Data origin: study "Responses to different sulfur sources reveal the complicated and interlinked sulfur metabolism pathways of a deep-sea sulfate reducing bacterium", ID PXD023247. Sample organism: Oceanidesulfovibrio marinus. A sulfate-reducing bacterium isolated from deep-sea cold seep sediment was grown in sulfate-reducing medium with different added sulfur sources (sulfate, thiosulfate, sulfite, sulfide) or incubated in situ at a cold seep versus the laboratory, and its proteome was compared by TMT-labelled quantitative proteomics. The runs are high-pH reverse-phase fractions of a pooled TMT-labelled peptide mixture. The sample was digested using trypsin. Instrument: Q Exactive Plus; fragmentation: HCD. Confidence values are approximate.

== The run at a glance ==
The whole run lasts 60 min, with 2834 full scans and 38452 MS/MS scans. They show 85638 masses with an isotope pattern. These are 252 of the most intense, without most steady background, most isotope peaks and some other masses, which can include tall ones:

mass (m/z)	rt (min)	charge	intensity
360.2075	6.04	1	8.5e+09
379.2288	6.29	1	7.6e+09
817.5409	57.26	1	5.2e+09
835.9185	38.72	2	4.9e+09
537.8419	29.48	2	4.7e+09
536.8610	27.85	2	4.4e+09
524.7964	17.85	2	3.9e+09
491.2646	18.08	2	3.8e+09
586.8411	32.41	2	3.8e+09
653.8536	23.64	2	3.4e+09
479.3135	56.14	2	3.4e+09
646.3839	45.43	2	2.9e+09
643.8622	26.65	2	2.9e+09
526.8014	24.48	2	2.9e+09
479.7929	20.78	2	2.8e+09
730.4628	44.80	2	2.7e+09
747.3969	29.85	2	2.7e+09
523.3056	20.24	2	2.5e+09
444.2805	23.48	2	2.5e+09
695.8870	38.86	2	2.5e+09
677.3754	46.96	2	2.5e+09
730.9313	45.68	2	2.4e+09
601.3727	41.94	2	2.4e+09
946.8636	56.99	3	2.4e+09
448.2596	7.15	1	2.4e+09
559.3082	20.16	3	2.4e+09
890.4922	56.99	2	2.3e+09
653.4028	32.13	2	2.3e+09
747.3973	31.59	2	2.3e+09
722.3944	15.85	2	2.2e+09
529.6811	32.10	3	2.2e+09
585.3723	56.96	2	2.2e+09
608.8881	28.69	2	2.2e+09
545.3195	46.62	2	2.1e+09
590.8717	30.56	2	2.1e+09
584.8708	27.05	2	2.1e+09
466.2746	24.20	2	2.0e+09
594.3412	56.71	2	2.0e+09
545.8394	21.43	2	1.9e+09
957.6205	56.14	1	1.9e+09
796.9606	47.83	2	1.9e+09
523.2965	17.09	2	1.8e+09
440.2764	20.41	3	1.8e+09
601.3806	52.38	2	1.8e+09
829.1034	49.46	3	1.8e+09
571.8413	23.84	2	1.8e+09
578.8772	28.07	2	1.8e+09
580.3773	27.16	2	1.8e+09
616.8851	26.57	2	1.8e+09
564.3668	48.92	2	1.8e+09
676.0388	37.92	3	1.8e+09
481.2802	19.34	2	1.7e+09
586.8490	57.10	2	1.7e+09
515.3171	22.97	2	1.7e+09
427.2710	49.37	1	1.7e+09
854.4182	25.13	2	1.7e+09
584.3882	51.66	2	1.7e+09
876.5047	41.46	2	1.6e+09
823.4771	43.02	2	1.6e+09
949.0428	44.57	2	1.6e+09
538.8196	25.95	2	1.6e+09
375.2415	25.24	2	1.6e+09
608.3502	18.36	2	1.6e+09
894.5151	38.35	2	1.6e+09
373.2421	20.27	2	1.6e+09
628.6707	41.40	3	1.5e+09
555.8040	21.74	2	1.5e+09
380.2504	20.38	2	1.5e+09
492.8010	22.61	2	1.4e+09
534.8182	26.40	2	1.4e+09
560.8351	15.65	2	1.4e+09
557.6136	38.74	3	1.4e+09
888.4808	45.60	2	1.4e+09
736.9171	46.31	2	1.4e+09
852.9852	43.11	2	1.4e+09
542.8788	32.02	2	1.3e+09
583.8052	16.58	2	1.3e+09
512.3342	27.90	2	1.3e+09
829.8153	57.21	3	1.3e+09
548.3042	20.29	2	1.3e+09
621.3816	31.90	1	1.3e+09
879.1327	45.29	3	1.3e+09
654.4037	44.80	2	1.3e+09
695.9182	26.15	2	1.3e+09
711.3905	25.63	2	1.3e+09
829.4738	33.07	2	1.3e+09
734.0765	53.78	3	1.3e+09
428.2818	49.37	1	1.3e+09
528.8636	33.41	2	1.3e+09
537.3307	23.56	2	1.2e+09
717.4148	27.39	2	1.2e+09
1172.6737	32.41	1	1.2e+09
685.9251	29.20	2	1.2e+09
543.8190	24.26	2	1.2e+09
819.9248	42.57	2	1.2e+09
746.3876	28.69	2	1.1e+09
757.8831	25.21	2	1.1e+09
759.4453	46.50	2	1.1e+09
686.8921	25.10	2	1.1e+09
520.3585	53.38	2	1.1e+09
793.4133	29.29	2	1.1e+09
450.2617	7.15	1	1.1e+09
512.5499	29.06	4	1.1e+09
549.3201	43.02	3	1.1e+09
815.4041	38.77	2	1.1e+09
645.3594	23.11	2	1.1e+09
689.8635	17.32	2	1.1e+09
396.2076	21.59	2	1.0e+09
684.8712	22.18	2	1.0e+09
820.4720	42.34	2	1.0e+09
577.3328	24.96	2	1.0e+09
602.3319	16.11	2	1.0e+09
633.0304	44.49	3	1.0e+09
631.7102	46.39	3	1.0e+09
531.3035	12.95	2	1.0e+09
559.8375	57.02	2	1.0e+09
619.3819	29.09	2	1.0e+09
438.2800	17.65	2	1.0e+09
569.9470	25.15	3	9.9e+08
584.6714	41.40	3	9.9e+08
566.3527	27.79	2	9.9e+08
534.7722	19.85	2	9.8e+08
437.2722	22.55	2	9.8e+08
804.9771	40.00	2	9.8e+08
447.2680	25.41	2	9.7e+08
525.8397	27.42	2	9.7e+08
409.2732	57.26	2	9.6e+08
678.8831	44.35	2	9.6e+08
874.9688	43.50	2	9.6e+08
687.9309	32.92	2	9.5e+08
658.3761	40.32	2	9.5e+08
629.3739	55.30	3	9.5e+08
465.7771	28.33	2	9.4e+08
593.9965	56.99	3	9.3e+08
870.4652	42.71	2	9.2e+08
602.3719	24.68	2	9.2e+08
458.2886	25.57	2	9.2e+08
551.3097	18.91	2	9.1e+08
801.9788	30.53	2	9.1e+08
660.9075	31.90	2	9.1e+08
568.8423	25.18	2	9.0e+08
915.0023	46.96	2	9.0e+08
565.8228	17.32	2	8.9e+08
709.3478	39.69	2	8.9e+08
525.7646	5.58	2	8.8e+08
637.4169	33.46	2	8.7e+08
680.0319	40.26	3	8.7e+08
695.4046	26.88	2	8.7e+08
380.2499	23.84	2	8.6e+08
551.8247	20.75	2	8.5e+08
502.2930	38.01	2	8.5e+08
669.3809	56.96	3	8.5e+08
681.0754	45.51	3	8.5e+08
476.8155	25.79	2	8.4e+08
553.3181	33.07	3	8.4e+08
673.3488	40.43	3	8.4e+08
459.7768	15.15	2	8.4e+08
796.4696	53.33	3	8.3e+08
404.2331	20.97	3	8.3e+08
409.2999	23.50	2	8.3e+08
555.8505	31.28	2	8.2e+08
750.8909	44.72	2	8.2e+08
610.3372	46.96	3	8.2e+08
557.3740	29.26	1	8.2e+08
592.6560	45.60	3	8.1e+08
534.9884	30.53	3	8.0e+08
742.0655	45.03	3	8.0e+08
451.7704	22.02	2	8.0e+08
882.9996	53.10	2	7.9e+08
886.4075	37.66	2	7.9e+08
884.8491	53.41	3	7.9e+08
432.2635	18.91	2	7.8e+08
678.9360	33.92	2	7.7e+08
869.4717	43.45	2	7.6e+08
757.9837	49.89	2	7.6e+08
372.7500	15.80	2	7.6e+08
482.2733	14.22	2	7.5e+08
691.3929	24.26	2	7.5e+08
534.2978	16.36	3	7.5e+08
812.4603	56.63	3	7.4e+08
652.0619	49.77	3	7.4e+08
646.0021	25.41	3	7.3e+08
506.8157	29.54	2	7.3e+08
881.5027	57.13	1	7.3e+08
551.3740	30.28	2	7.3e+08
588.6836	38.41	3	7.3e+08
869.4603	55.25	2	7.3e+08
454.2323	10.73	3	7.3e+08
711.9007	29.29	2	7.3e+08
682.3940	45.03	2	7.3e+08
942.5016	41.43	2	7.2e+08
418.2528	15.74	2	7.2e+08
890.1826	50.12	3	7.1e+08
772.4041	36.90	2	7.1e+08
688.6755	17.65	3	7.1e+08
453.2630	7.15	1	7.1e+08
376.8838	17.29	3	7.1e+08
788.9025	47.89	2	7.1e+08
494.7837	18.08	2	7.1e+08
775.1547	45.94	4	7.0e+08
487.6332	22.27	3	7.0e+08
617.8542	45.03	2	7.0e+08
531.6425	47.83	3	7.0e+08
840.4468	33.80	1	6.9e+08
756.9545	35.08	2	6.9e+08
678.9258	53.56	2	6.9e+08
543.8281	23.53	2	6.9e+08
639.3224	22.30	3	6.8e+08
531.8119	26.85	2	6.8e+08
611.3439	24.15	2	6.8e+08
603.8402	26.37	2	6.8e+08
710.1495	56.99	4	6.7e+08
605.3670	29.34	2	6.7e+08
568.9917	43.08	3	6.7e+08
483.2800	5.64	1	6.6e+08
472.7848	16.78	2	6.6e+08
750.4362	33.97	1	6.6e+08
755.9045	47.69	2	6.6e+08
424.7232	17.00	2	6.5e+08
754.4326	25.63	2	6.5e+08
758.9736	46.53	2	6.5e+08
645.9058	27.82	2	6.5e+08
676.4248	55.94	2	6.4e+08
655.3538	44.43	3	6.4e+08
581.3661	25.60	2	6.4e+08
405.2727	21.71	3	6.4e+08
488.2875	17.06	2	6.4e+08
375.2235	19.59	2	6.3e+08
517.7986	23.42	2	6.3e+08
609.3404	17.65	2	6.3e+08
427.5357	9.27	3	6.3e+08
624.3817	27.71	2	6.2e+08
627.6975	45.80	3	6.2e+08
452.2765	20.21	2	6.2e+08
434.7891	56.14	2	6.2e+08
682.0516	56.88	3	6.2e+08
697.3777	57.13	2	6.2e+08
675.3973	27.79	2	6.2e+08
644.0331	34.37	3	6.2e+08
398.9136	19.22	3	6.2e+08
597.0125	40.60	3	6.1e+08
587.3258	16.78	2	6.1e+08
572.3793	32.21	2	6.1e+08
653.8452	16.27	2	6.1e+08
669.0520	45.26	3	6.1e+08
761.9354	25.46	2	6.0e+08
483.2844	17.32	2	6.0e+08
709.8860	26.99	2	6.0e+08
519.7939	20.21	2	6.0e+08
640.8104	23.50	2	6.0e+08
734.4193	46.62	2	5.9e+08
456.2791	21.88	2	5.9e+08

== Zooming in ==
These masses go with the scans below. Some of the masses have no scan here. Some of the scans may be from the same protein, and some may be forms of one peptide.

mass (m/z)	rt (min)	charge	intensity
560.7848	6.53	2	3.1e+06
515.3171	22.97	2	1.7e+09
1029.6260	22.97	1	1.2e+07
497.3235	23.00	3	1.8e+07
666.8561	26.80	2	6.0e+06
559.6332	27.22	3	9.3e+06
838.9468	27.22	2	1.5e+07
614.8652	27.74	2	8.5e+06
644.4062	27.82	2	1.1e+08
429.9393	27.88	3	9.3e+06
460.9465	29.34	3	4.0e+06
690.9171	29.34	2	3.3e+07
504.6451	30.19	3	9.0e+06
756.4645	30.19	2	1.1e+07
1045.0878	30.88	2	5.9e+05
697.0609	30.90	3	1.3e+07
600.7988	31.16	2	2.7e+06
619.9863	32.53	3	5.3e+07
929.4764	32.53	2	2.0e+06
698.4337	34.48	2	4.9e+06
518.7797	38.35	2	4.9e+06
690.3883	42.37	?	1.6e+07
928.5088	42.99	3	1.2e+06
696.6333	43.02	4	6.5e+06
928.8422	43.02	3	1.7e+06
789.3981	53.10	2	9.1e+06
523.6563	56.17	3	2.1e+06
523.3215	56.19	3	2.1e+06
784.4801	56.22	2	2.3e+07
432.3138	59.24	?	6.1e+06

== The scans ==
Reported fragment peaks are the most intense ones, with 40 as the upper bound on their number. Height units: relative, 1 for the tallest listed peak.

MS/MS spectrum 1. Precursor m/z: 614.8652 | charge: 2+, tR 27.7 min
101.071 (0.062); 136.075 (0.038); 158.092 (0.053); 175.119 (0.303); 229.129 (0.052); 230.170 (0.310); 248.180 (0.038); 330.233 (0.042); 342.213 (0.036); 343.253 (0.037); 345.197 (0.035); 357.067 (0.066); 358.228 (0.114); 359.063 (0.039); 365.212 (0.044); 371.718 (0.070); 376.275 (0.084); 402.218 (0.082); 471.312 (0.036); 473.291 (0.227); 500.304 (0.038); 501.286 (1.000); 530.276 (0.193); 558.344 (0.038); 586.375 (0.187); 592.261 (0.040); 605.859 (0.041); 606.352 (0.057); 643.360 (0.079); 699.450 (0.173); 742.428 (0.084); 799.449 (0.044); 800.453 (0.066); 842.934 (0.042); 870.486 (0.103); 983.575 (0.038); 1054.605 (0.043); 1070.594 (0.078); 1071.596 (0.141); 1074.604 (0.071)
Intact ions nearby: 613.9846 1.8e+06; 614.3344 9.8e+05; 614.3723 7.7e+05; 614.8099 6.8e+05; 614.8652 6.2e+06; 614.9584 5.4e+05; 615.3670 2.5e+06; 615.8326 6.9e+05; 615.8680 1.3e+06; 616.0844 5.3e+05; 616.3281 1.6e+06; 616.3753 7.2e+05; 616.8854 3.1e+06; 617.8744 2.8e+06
Ions assigned:
175.119,y_1
699.450,y_6
358.228,b_1
530.276,b_3
643.360,b_4
742.428,b_5
870.486,b_6
983.575,b_7
1054.605,b_8
158.092,y_1-NH3
229.129,y_2-NH3
342.213,y_3-NH3
330.233,a_1
605.859,parent-H2O 2+
606.352,parent-NH3 2+
101.071,immonium Q
230.170,intact tag
Hits:
#1 (+229.16)-QGDLVQLAR 99%
From: Uncharacterized protein (DQK91_06450, A0A6P1ZLV9)

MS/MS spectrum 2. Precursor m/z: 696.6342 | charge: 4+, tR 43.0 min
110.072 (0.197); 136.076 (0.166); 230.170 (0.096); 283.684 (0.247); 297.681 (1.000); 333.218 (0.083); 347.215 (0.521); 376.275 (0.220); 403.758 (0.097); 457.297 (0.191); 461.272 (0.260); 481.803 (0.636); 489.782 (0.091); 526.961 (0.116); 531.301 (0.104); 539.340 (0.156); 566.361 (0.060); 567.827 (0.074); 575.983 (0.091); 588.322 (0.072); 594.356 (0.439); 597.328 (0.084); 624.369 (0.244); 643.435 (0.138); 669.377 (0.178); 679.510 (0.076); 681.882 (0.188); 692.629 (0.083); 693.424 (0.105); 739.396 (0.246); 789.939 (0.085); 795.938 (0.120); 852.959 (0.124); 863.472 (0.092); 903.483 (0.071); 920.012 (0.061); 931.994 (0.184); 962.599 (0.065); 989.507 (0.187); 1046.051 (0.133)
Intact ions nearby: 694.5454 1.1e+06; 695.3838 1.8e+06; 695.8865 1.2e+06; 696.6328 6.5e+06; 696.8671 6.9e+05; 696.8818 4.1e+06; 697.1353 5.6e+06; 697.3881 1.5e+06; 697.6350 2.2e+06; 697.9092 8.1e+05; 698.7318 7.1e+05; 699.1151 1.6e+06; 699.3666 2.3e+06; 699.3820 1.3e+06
Ions assigned:
376.275,y_1
643.435,y_4
962.599,y_6
481.803,y_6 2+
567.827,y_8 2+
624.369,y_9 2+
681.882,y_10 2+
739.396,y_11 2+
795.938,y_12 2+
852.959,y_13 2+
903.483,y_14 2+
931.994,y_15 2+
989.507,y_16 2+
1046.051,y_17 2+
457.297,b_3
594.356,b_4
297.681,b_4 2+
693.424,b_5
347.215,b_5 2+
403.758,b_6 2+
461.272,b_7 2+
489.782,b_8 2+
597.328,b_10 2+
531.301,b_9-H2O 2+
588.322,b_10-H2O 2+
566.361,a_4
110.072,immonium H
136.076,immonium Y
230.170,intact tag
Hits:
#1 (+229.16)-GIGHVLDGTNLDDLGDYRPGLK(+229.16) 99%
From: ATP-dependent sacrificial sulfur transferase LarE (larE, A0ABX6NDR5)

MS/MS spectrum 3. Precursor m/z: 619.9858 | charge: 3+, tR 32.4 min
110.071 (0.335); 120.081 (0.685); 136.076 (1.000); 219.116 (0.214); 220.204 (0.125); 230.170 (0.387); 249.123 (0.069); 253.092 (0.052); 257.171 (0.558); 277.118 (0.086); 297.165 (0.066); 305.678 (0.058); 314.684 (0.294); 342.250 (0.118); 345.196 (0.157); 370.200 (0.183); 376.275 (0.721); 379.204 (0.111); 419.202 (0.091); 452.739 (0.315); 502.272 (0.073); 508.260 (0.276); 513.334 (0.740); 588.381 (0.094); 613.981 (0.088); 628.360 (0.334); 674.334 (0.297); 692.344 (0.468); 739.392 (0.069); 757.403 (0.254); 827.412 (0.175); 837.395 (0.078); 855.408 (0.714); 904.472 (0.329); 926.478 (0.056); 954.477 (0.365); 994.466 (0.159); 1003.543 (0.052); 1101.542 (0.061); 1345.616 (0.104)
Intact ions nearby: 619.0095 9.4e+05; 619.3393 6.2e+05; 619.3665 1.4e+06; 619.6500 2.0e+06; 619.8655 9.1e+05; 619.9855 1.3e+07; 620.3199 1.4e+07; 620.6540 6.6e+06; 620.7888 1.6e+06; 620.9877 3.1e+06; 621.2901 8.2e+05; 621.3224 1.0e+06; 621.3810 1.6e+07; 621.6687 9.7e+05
Ions assigned:
376.275,y_1
513.334,y_2
257.171,y_2 2+
628.360,y_3
314.684,y_3 2+
757.403,y_4
379.204,y_4 2+
904.472,y_5
452.739,y_5 2+
1003.543,y_6
502.272,y_6 2+
345.196,b_1
508.260,b_2
692.344,b_4
855.408,b_5
954.477,b_6
1101.542,b_7
1345.616,b_9
305.678,y_3-H2O 2+
739.392,y_4-H2O
370.200,y_4-H2O 2+
674.334,b_4-H2O
837.395,b_5-H2O
827.412,a_5
926.478,a_6
613.981,parent-H2O 3+
249.123,internal FE-CO
253.092,internal DH
277.118,internal FE
110.071,immonium H
120.081,immonium F
136.076,immonium Y
230.170,intact tag
Hits:
#1 (+229.16)-DYPSYVFEDHK(+229.16) 99%
From: Small ribosomal subunit protein uS3 (rpsC, A0A6P1ZF95)

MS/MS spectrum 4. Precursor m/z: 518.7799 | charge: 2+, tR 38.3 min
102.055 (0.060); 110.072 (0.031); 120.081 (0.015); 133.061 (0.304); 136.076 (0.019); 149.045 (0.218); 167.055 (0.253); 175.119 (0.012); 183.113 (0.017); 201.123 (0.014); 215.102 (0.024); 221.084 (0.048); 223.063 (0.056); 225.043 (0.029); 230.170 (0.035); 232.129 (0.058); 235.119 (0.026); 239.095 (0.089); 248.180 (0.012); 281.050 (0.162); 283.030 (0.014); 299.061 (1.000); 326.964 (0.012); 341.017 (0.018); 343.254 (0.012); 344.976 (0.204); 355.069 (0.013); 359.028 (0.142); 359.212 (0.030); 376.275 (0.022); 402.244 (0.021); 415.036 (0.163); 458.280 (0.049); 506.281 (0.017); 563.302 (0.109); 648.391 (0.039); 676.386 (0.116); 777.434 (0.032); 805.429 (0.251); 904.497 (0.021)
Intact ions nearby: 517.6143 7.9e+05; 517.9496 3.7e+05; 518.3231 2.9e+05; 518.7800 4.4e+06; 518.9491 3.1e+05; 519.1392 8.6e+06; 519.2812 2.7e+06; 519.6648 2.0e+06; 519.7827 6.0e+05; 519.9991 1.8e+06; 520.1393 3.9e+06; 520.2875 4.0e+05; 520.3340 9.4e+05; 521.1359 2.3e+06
Ions assigned:
133.061,y_1
232.129,y_2
359.212,b_1
506.281,b_2
563.302,b_3
676.386,b_4
805.429,b_5
904.497,b_6
215.102,y_2-NH3
648.391,a_4
777.434,a_5
102.055,immonium E
120.081,immonium F
230.170,intact tag
Hits:
#1 (+229.16)-EFGIEVN 99%
From: Small ribosomal subunit protein uS3 (rpsC, A0A6P1ZF95)

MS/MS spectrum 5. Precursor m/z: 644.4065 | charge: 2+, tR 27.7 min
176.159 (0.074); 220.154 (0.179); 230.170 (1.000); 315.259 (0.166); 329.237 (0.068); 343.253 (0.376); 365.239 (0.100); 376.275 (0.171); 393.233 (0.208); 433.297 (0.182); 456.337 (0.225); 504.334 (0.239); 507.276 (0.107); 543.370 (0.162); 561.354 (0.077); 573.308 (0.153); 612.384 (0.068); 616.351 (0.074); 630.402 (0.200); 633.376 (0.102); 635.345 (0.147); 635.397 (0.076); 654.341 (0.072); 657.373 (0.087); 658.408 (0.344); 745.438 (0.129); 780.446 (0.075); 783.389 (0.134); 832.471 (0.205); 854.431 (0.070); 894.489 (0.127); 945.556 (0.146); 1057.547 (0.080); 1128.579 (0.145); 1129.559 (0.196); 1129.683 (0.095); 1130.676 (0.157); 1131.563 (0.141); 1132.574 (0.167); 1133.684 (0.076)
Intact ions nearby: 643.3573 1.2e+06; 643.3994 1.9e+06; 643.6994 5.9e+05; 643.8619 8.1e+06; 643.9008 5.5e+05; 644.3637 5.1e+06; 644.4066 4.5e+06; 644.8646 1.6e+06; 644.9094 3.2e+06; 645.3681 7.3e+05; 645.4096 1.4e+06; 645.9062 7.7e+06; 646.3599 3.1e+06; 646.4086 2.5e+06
Ions assigned:
376.275,y_1
433.297,y_2
504.334,y_3
561.354,y_4
658.408,y_5
745.438,y_6
832.471,y_7
945.556,y_8
343.253,b_1
456.337,b_2
543.370,b_3
630.402,b_4
315.259,a_1
635.397,parent-H2O 2+
230.170,intact tag
Hits:
#1 (+229.16)-LISSPGAGK(+229.16) 99%
From: Hydrogenase accessory protein HypB (hypB, A0A6P1ZDI0)

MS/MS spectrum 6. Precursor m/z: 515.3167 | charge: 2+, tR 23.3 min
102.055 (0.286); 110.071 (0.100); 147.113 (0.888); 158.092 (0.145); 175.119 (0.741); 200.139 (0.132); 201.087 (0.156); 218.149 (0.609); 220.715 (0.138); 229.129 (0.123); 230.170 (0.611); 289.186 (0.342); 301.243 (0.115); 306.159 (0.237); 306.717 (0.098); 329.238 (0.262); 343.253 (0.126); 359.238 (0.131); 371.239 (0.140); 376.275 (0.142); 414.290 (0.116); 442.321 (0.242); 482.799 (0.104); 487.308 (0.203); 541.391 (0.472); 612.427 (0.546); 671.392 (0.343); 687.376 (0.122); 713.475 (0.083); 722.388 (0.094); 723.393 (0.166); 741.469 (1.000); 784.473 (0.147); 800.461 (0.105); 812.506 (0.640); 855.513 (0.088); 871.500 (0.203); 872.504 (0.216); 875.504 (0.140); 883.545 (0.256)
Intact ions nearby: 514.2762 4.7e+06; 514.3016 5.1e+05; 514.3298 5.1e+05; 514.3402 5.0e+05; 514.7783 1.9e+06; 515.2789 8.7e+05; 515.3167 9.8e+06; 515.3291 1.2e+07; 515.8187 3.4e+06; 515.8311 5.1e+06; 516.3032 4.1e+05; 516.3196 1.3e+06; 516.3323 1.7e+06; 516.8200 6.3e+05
Ions assigned:
175.119,y_1
359.238,y_3
687.376,y_7
343.253,b_1
414.290,b_2
671.392,b_5
784.473,b_6
855.513,b_7
158.092,y_1-NH3
229.129,y_2-NH3
102.055,immonium E
230.170,intact tag
Hits:
#1 (+229.16)-LAGAEIAR 98%
From: Small ribosomal subunit protein uS3 (rpsC, A0A6P1ZF95)

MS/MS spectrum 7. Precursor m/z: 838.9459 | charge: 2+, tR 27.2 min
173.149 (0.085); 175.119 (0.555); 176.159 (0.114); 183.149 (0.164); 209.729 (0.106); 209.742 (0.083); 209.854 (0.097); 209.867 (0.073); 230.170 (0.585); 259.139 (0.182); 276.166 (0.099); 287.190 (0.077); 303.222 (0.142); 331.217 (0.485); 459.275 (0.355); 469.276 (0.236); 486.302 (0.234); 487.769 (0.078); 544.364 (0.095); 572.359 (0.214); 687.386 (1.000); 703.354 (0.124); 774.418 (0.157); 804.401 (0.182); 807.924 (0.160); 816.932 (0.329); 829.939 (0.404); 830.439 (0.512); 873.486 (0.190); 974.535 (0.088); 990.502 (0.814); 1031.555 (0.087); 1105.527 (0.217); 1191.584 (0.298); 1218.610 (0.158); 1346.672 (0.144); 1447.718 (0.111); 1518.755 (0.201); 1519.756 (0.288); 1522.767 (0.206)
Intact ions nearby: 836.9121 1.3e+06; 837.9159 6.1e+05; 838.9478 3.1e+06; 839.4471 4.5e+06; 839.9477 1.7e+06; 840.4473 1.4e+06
Ions assigned:
175.119,y_1
276.166,y_2
486.302,y_4
703.354,y_6
804.401,y_7
990.502,y_9
1105.527,y_10
1218.610,y_11
1346.672,y_12
331.217,b_1
459.275,b_2
572.359,b_3
687.386,b_4
774.418,b_5
873.486,b_6
974.535,b_7
1031.555,b_8
1191.584,b_9
259.139,y_2-NH3
469.276,y_4-NH3
303.222,a_1
544.364,a_3
829.939,parent-H2O 2+
230.170,intact tag
830.439,parent-H2O 2+ isotope
Hits:
#1 (+229.16)-TQLDSVTGC(+57.02)PITR 99%
From: Class I SAM-dependent methyltransferase (E8L03_01250, A0ABX6NDH1)

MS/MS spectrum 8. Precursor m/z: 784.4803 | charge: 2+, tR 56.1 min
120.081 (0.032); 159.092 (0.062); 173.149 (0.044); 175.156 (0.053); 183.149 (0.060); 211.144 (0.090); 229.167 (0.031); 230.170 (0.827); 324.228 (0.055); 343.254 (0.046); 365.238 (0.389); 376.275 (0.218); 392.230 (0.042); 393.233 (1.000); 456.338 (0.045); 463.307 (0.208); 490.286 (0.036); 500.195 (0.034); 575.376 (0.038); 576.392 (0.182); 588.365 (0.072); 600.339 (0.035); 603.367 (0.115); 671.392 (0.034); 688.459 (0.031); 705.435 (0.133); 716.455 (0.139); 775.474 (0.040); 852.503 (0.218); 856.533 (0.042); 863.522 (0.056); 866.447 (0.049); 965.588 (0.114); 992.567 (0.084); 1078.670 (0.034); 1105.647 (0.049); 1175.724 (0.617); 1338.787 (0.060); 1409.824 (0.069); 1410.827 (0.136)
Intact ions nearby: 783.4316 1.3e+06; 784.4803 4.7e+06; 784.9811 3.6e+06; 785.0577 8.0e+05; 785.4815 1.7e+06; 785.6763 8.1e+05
Ions assigned:
376.275,y_1
463.307,y_2
576.392,y_3
705.435,y_4
852.503,y_5
965.588,y_6
1078.670,y_7
1175.724,y_8
588.365,y_8 2+
393.233,b_1
490.286,b_2
603.367,b_3
716.455,b_4
863.522,b_5
992.567,b_6
1105.647,b_7
365.238,a_1
575.376,a_3
688.459,a_4
775.474,parent-H2O 2+
183.149,internal PL-CO
211.144,internal PL
324.228,internal PLL
600.339,internal PLLFE
120.081,immonium F
230.170,intact tag
Hits:
#1 (+229.16)-YPLLFELSK(+229.16) 99%
From: Hydrogenase accessory protein HypB (hypB, A0A6P1ZDI0)

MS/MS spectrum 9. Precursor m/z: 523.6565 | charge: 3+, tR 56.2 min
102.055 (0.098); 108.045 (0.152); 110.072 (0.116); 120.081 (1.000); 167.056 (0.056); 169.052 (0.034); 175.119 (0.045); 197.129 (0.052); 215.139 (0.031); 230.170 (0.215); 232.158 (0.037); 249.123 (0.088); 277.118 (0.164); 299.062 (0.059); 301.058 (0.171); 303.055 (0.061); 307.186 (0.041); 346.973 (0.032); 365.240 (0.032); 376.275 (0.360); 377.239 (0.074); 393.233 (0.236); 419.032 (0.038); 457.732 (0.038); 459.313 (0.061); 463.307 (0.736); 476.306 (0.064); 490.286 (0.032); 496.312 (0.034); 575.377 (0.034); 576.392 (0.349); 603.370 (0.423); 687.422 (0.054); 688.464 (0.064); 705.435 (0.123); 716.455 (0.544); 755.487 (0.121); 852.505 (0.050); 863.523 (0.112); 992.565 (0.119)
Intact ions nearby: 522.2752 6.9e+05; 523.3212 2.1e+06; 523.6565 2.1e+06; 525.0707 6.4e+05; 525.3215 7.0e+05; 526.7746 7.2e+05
Ions assigned:
376.275,y_1
463.307,y_2
232.158,y_2 2+
576.392,y_3
705.435,y_4
852.505,y_5
393.233,b_1
490.286,b_2
603.370,b_3
716.455,b_4
863.523,b_5
992.565,b_6
687.422,y_4-H2O
365.240,a_1
575.377,a_3
688.464,a_4
249.123,internal FE-CO
277.118,internal FE
102.055,immonium E
120.081,immonium F
230.170,intact tag
Hits:
#1 (+229.16)-YPLLFELSK(+229.16) at M+1 99%
From: Hydrogenase accessory protein HypB (hypB, A0A6P1ZDI0)

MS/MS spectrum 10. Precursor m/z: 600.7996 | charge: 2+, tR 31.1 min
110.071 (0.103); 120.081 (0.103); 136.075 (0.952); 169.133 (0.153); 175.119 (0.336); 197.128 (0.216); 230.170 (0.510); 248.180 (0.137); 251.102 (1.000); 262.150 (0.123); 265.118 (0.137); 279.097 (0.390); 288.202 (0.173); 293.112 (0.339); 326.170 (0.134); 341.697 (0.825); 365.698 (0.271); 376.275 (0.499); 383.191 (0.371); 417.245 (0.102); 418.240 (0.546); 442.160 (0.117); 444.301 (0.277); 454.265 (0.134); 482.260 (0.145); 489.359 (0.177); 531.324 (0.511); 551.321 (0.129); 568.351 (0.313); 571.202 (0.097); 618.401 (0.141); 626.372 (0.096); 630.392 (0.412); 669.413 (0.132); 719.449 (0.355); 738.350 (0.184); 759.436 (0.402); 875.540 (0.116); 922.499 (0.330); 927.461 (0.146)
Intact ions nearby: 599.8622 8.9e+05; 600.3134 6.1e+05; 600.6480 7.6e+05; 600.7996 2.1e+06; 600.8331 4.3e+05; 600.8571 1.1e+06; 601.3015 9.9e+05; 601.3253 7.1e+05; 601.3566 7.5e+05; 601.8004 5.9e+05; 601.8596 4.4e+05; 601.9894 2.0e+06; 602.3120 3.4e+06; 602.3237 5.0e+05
Ions assigned:
175.119,y_1
262.150,y_2
418.240,y_4
531.324,y_5
630.392,y_6
759.436,y_7
922.499,y_8
279.097,b_2
442.160,b_3
571.202,b_4
251.102,a_2
265.118,internal YE-CO
293.112,internal YE
136.075,immonium Y
Hits:
#1 DYYEVLGVSR 99%
From: Chaperone protein DnaJ (dnaJ, A0ABX6NNV1)

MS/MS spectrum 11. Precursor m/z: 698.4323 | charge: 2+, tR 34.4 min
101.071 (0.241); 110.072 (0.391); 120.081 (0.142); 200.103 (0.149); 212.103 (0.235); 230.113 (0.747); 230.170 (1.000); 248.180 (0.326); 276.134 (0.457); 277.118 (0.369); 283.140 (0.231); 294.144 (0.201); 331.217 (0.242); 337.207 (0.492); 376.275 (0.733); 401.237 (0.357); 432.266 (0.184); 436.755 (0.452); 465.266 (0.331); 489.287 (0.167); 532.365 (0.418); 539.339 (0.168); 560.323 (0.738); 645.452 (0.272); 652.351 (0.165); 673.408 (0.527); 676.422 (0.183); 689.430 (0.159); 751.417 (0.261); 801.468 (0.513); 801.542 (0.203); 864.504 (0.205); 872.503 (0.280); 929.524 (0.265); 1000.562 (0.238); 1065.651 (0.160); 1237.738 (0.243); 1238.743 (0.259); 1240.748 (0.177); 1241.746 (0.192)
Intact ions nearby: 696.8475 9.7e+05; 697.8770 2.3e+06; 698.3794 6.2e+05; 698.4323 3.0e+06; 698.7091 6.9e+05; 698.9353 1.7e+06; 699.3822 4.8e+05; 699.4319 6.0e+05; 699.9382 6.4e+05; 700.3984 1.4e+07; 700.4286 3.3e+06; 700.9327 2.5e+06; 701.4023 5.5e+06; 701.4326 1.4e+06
Ions assigned:
376.275,y_1
532.365,y_3
645.452,y_4
801.542,y_6
1065.651,y_8
331.217,b_1
432.266,b_2
652.351,b_4
751.417,b_5
864.504,b_6
689.430,parent-H2O 2+
230.170,intact tag
Hits:
#1 (+229.16)-TTYGVIGVK(+229.16) 99%
From: Small ribosomal subunit protein uS3 (rpsC, A0A6P1ZF95)

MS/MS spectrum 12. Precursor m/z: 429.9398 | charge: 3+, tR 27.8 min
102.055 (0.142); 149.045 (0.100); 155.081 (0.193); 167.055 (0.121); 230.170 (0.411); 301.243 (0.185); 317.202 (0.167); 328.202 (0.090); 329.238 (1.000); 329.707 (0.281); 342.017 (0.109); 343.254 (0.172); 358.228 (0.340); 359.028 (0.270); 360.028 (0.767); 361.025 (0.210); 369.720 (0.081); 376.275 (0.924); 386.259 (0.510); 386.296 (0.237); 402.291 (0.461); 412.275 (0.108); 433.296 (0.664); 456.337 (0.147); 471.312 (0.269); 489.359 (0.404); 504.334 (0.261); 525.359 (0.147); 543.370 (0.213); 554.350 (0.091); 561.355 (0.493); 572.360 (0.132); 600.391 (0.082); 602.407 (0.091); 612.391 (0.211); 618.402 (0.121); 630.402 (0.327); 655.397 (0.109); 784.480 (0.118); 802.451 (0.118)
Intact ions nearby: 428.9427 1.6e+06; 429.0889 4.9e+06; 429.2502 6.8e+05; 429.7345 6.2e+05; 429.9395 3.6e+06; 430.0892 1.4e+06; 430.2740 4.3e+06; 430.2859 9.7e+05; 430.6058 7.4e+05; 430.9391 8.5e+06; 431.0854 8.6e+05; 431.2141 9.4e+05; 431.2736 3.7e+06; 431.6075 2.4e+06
Same neutral mass as scan 5, in a different charge state and at about the same time. Shared peaks include scan 5's b_1, b_2, b_3, b_4, y_1, y_2, y_3 and y_4.
Ions assigned:
376.275,y_1
433.296,y_2
504.334,y_3
561.355,y_4
329.707,y_5 2+
343.254,b_1
456.337,b_2
543.370,b_3
630.402,b_4
784.480,b_6
525.359,b_3-H2O
612.391,b_4-H2O
602.407,a_4
230.170,intact tag
Hits:
#1 (+229.16)-LISSPGAGK(+229.16) 99%
From: Hydrogenase accessory protein HypB (hypB, A0A6P1ZDI0)

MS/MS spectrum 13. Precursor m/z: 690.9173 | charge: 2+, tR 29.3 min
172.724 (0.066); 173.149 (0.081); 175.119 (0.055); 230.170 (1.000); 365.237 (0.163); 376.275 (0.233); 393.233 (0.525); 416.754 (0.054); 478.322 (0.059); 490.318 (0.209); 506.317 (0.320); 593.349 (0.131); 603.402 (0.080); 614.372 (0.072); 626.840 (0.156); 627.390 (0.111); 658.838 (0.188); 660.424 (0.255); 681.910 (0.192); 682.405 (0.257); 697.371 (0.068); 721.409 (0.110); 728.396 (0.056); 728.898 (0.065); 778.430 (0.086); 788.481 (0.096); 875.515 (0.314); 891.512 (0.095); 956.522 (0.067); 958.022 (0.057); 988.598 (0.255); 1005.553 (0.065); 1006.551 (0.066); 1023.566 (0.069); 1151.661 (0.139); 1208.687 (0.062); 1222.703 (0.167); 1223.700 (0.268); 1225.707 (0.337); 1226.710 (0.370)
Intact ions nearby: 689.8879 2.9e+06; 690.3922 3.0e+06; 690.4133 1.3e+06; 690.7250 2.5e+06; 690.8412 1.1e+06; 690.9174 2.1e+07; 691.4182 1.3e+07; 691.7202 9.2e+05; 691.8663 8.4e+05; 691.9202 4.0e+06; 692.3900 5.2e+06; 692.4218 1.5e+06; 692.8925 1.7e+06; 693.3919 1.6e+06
Ions assigned:
376.275,y_1
490.318,y_2
603.402,y_3
660.424,y_4
788.481,y_5
875.515,y_6
988.598,y_7
393.233,b_1
506.317,b_2
593.349,b_3
721.409,b_4
778.430,b_5
891.512,b_6
1005.553,b_7
365.237,a_1
478.322,a_2
681.910,parent-H2O 2+
682.405,parent-NH3 2+
230.170,intact tag
1006.551,b_7 isotope
Hits:
#1 (+229.16)-YLSQGLNK(+229.16) 99%
From: DUF169 domain-containing protein (DQK91_05630, A0A6P1ZJ98)

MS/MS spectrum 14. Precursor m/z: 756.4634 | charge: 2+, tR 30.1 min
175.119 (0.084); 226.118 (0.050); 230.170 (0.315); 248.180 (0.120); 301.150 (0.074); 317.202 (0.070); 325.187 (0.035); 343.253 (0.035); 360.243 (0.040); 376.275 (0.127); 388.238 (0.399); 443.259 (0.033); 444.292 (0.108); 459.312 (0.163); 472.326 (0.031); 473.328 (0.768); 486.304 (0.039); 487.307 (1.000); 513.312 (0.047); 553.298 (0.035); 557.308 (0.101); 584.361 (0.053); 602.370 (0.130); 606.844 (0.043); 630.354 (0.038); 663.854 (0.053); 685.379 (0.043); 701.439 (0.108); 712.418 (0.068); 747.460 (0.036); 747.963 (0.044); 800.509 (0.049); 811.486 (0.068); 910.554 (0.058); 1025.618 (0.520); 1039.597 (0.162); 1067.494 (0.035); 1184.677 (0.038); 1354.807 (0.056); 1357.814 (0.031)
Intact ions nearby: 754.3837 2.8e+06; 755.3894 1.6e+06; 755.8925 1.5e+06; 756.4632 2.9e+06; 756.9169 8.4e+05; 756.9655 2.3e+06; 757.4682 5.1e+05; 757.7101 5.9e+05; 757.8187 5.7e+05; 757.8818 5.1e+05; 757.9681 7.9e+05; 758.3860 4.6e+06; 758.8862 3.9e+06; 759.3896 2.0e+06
Ions assigned:
376.275,y_1
473.328,y_2
602.370,y_3
701.439,y_4
800.509,y_5
1025.618,y_7
513.312,y_7 2+
317.202,b_1
388.238,b_2
487.307,b_3
584.361,b_4
712.418,b_5
811.486,b_6
910.554,b_7
1039.597,b_8
360.243,a_2
459.312,a_3
747.460,parent-H2O 2+
226.118,internal PQ
325.187,internal VPQ
553.298,internal PQVVE
230.170,intact tag
747.963,parent-H2O 2+ isotope
Hits:
#1 (+229.16)-SAVPQVVEPK(+229.16) 99%
From: SPOR domain-containing protein (E8L03_05480, A0ABX6NEC2)

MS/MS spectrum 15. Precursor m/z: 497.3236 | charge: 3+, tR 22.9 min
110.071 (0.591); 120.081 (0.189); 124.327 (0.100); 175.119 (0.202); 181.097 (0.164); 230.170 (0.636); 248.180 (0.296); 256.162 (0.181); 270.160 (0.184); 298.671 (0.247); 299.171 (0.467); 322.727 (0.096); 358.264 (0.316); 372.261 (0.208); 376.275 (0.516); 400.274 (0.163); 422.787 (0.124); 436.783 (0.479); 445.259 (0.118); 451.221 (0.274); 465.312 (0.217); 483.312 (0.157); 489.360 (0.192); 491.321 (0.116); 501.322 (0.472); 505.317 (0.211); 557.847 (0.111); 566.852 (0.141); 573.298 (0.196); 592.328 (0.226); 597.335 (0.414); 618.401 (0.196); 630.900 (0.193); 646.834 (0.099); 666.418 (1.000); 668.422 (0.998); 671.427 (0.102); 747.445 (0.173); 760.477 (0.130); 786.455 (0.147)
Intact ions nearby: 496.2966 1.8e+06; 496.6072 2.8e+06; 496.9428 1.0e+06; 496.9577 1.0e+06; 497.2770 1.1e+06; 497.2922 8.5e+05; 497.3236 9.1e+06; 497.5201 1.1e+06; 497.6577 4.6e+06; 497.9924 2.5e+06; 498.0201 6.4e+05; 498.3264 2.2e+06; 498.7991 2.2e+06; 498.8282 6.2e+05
Ions assigned:
376.275,y_1
505.317,y_2
618.401,y_3
747.445,y_4
322.727,b_2 2+
372.261,b_3 2+
436.783,b_4 2+
557.847,b_6 2+
358.264,y_1-H2O
491.321,parent-H2O 3+
230.170,intact tag
Hits:
#1 (+229.16)-K(+229.16)GVEIEK(+229.16) 99%
From: Small ribosomal subunit protein uS3 (rpsC, A0A6P1ZF95)

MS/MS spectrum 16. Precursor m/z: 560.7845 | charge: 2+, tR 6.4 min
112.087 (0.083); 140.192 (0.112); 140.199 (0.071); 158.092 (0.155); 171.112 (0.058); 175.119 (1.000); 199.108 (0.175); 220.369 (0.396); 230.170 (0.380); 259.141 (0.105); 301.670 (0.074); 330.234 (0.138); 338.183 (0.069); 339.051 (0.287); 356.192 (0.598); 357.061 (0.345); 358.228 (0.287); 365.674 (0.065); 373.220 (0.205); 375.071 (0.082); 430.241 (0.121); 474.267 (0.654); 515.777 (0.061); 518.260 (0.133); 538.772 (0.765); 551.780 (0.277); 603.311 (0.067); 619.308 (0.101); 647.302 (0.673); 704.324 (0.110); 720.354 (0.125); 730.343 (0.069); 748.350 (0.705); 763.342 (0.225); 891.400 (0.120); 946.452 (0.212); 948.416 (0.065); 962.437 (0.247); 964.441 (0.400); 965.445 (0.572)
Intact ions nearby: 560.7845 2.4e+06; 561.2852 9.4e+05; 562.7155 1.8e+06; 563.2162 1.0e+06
Ions assigned:
175.119,y_1
373.220,y_3
474.267,y_4
603.311,y_5
763.342,y_6
358.228,b_1
518.260,b_2
647.302,b_3
748.350,b_4
946.452,b_6
158.092,y_1-NH3
259.141,y_2-NH3
356.192,y_3-NH3
730.343,b_4-H2O
330.234,a_1
619.308,a_3
720.354,a_4
551.780,parent-H2O 2+
171.112,internal TP-CO
199.108,internal TP
112.087,immonium R-NH3
230.170,intact tag
Hits:
#1 (+229.16)-QC(+57.02)ETPTR 99%
From: DUF169 domain-containing protein (DQK91_05630, A0A6P1ZJ98)

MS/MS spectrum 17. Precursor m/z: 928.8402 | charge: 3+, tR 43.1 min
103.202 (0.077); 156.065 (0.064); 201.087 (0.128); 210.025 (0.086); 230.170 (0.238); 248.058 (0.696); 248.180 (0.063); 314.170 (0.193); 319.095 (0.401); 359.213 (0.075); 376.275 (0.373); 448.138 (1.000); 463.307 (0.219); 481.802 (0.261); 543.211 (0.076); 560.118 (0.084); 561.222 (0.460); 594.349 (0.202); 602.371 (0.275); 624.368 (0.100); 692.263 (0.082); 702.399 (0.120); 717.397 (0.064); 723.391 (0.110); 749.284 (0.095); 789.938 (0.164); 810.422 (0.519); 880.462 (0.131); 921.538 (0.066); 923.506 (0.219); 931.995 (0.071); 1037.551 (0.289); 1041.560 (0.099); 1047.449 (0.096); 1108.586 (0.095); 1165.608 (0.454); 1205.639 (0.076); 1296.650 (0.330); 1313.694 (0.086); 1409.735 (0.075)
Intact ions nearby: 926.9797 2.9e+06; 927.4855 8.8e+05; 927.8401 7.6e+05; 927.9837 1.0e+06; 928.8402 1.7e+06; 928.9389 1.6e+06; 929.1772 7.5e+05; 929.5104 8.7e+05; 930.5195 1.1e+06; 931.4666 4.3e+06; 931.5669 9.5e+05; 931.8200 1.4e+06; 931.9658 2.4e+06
Ions assigned:
376.275,y_1
481.802,y_6 2+
624.368,y_9 2+
931.995,y_15 2+
921.538,b_7
230.170,intact tag
Hits:
#1 (+229.16)-GIGHVLDGTNLDDLGDYRPGLK(+229.16) at M+1 55%
From: ATP-dependent sacrificial sulfur transferase LarE (larE, A0ABX6NDR5), if the peptide is right

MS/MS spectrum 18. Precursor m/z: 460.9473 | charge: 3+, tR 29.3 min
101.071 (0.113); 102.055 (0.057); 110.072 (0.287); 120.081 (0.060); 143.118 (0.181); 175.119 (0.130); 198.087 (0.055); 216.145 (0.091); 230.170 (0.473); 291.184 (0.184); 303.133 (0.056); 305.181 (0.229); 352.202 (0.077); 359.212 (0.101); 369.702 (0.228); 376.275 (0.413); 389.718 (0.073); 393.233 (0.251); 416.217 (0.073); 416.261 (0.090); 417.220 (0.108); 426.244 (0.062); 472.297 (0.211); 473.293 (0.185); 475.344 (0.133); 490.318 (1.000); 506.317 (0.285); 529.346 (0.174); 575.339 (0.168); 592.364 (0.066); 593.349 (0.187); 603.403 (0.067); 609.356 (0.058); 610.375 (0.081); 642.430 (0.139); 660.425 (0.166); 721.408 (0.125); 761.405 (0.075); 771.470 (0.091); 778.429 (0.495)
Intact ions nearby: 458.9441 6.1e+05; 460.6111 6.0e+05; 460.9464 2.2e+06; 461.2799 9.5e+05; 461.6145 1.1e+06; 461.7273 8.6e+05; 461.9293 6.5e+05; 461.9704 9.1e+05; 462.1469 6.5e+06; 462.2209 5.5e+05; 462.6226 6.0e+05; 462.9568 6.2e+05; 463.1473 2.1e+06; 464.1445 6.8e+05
Same neutral mass as scan 13, at another charge and at about the same time. Recurring here: scan 13's b_2, b_3, b_4, b_5, y_1, y_2, y_3 and y_4.
Ions assigned:
376.275,y_1
490.318,y_2
603.403,y_3
660.425,y_4
393.233,b_1
506.317,b_2
593.349,b_3
721.408,b_4
778.429,b_5
473.293,y_2-NH3
575.339,b_3-H2O
761.405,b_5-NH3
101.071,immonium Q
230.170,intact tag
Hits:
#1 (+229.16)-YLSQGLNK(+229.16) 99%
From: DUF169 domain-containing protein (DQK91_05630, A0A6P1ZJ98)

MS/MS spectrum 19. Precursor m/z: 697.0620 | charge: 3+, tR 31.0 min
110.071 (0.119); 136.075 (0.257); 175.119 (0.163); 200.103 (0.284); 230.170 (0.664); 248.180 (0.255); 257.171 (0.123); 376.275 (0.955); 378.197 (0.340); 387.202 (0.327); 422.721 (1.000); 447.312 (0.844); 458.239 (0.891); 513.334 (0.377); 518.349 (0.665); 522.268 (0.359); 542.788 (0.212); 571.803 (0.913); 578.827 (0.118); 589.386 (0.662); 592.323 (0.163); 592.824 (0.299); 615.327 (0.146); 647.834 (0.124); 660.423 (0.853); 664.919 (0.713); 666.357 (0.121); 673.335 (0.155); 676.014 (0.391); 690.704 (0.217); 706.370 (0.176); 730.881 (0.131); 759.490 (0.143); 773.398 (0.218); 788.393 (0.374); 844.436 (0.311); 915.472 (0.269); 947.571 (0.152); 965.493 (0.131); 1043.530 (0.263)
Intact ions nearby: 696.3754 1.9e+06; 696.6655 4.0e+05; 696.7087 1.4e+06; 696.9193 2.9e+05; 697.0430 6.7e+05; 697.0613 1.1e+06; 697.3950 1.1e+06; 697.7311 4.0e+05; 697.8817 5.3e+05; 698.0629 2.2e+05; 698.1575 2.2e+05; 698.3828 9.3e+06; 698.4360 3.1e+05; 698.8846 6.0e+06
Ions assigned:
376.275,y_1
447.312,y_2
518.349,y_3
589.386,y_4
660.423,y_5
759.490,y_6
947.571,y_8
615.327,b_4
773.398,b_6
844.436,b_7
915.472,b_8
1043.530,b_9
230.170,intact tag
Hits:
#1 (+229.16)-QAGESAAAQVSTVAAAAK(+229.16) 99%
From: SPOR domain-containing protein (E8L03_05480, A0ABX6NEC2)

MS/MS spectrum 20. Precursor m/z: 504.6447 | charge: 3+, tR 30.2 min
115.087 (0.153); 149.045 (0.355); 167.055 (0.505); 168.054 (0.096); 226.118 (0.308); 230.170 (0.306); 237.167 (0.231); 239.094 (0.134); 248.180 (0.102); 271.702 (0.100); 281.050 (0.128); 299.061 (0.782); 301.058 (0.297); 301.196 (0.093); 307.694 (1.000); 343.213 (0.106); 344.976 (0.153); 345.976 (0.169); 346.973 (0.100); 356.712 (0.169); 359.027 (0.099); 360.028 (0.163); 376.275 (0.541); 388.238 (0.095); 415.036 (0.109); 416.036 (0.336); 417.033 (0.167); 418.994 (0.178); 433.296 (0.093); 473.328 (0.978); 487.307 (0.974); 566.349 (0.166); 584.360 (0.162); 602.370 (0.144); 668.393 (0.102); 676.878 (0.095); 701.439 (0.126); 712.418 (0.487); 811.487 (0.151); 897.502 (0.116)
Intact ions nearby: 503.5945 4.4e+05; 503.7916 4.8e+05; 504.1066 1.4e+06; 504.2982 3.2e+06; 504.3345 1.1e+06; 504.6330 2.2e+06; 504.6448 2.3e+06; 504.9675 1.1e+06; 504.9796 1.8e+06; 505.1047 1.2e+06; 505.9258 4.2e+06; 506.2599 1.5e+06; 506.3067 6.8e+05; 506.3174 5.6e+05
Same neutral mass as scan 14, at another charge and at about the same time. Shared peaks include that scan's b_3, b_4, b_5, b_6, y_1, y_2, y_3 and y_4.
Ions assigned:
376.275,y_1
473.328,y_2
237.167,y_2 2+
602.370,y_3
701.439,y_4
388.238,b_2
487.307,b_3
584.360,b_4
712.418,b_5
811.487,b_6
566.349,b_4-H2O
230.170,intact tag
Hits:
#1 (+229.16)-SAVPQVVEPK(+229.16) 99%
From: SPOR domain-containing protein (E8L03_05480, A0ABX6NEC2)

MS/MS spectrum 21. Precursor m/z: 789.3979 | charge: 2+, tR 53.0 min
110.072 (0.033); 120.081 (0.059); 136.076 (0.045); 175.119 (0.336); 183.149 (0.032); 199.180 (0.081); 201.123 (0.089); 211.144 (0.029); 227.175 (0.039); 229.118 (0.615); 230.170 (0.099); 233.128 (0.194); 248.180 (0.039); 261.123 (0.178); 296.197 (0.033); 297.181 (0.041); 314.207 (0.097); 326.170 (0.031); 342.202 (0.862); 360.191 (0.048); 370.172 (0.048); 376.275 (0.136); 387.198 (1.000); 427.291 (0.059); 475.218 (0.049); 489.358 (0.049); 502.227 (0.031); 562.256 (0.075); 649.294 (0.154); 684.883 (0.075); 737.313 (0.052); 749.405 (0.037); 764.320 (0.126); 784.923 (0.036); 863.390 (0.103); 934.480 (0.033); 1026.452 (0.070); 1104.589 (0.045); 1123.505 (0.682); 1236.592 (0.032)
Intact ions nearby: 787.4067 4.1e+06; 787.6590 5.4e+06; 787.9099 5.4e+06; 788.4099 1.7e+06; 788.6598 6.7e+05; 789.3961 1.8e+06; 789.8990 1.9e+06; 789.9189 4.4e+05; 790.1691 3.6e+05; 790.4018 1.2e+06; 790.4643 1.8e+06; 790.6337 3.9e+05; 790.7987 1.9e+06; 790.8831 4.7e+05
Ions assigned:
175.119,y_1
387.198,y_3
502.227,y_4
649.294,y_5
764.320,y_6
863.390,y_7
1026.452,y_8
1123.505,y_9
562.256,y_9 2+
1236.592,y_10
229.118,b_2
342.202,b_3
370.172,y_3-NH3
201.123,a_2
314.207,a_3
183.149,internal LP-CO
199.180,internal LL-CO
211.144,internal LP
227.175,internal LL
233.128,internal PY-CO
261.123,internal PY
360.191,internal PYV
475.218,internal PYVD
737.313,internal PYVDFD
120.081,immonium F
136.076,immonium Y
Hits:
#1 IDLLPYVDFDPDR 99%
From: Hydrogenase accessory protein HypB (hypB, A0A6P1ZDI0)

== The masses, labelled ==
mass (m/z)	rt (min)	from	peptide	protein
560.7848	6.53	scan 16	(+229.16)-QC(+57.02)ETPTR	DUF169 domain-containing protein (A0A6P1ZJ98)
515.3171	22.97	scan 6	(+229.16)-LAGAEIAR	rpsC
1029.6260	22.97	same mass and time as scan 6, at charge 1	(+229.16)-LAGAEIAR	rpsC
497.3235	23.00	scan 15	(+229.16)-K(+229.16)GVEIEK(+229.16)	rpsC
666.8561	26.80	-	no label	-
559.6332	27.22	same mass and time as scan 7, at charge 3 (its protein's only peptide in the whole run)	(+229.16)-TQLDSVTGC(+57.02)PITR	Class I SAM-dependent methyltransferase (A0ABX6NDH1) (rests on one peptide)
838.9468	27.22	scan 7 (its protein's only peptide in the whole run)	(+229.16)-TQLDSVTGC(+57.02)PITR	Class I SAM-dependent methyltransferase (A0ABX6NDH1) (rests on one peptide)
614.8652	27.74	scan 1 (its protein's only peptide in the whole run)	(+229.16)-QGDLVQLAR	Uncharacterized protein (A0A6P1ZLV9) (rests on one peptide)
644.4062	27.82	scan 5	(+229.16)-LISSPGAGK(+229.16)	hypB
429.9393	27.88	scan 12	(+229.16)-LISSPGAGK(+229.16)	hypB
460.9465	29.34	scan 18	(+229.16)-YLSQGLNK(+229.16)	DUF169 domain-containing protein (A0A6P1ZJ98)
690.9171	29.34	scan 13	(+229.16)-YLSQGLNK(+229.16)	DUF169 domain-containing protein (A0A6P1ZJ98)
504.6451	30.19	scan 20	(+229.16)-SAVPQVVEPK(+229.16)	SPOR domain-containing protein (A0ABX6NEC2)
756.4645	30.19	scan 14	(+229.16)-SAVPQVVEPK(+229.16)	SPOR domain-containing protein (A0ABX6NEC2)
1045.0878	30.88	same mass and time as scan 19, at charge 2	(+229.16)-QAGESAAAQVSTVAAAAK(+229.16)	SPOR domain-containing protein (A0ABX6NEC2)
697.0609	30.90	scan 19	(+229.16)-QAGESAAAQVSTVAAAAK(+229.16)	SPOR domain-containing protein (A0ABX6NEC2)
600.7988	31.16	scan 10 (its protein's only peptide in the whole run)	DYYEVLGVSR	dnaJ (rests on one peptide)
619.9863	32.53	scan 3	(+229.16)-DYPSYVFEDHK(+229.16)	rpsC
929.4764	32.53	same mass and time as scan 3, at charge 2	(+229.16)-DYPSYVFEDHK(+229.16)	rpsC
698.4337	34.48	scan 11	(+229.16)-TTYGVIGVK(+229.16)	rpsC
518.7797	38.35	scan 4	(+229.16)-EFGIEVN	rpsC
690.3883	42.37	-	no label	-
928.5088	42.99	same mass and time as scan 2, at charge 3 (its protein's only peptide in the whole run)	(+229.16)-GIGHVLDGTNLDDLGDYRPGLK(+229.16)	larE (rests on one peptide)
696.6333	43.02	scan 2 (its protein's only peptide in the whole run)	(+229.16)-GIGHVLDGTNLDDLGDYRPGLK(+229.16)	larE (rests on one peptide)
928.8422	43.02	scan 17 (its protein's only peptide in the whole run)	(+229.16)-GIGHVLDGTNLDDLGDYRPGLK(+229.16) at M+1 (uncertain)	larE, if the peptide is right (rests on one peptide)
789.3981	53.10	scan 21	IDLLPYVDFDPDR	hypB
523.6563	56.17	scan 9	(+229.16)-YPLLFELSK(+229.16) at M+1	hypB
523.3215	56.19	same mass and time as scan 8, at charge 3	(+229.16)-YPLLFELSK(+229.16)	hypB
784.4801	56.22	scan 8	(+229.16)-YPLLFELSK(+229.16)	hypB
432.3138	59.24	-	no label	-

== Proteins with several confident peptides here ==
- Scans 3, 4, 6, 11 and 15: 5 peptides of Small ribosomal subunit protein uS3 (rpsC, A0A6P1ZF95). These scans cover residues 27-37, 79-85, 97-103, 156-163 and 190-198 of its 213 residues.
- Scans 5, 8, 9, 12 and 21: 3 peptides of Hydrogenase accessory protein HypB (hypB, A0A6P1ZDI0). These scans cover residues 34-42, 150-158 and 165-177 of its 221 residues.
- Scans 13, 16 and 18: 2 peptides of DUF169 domain-containing protein (DQK91_05630, A0A6P1ZJ98). These scans cover residues 40-46 and 208-215 of its 279 residues.
- Scans 14, 19 and 20: 2 peptides of SPOR domain-containing protein (E8L03_05480, A0ABX6NEC2). These scans cover residues 394-411 and 428-437 of its 605 residues.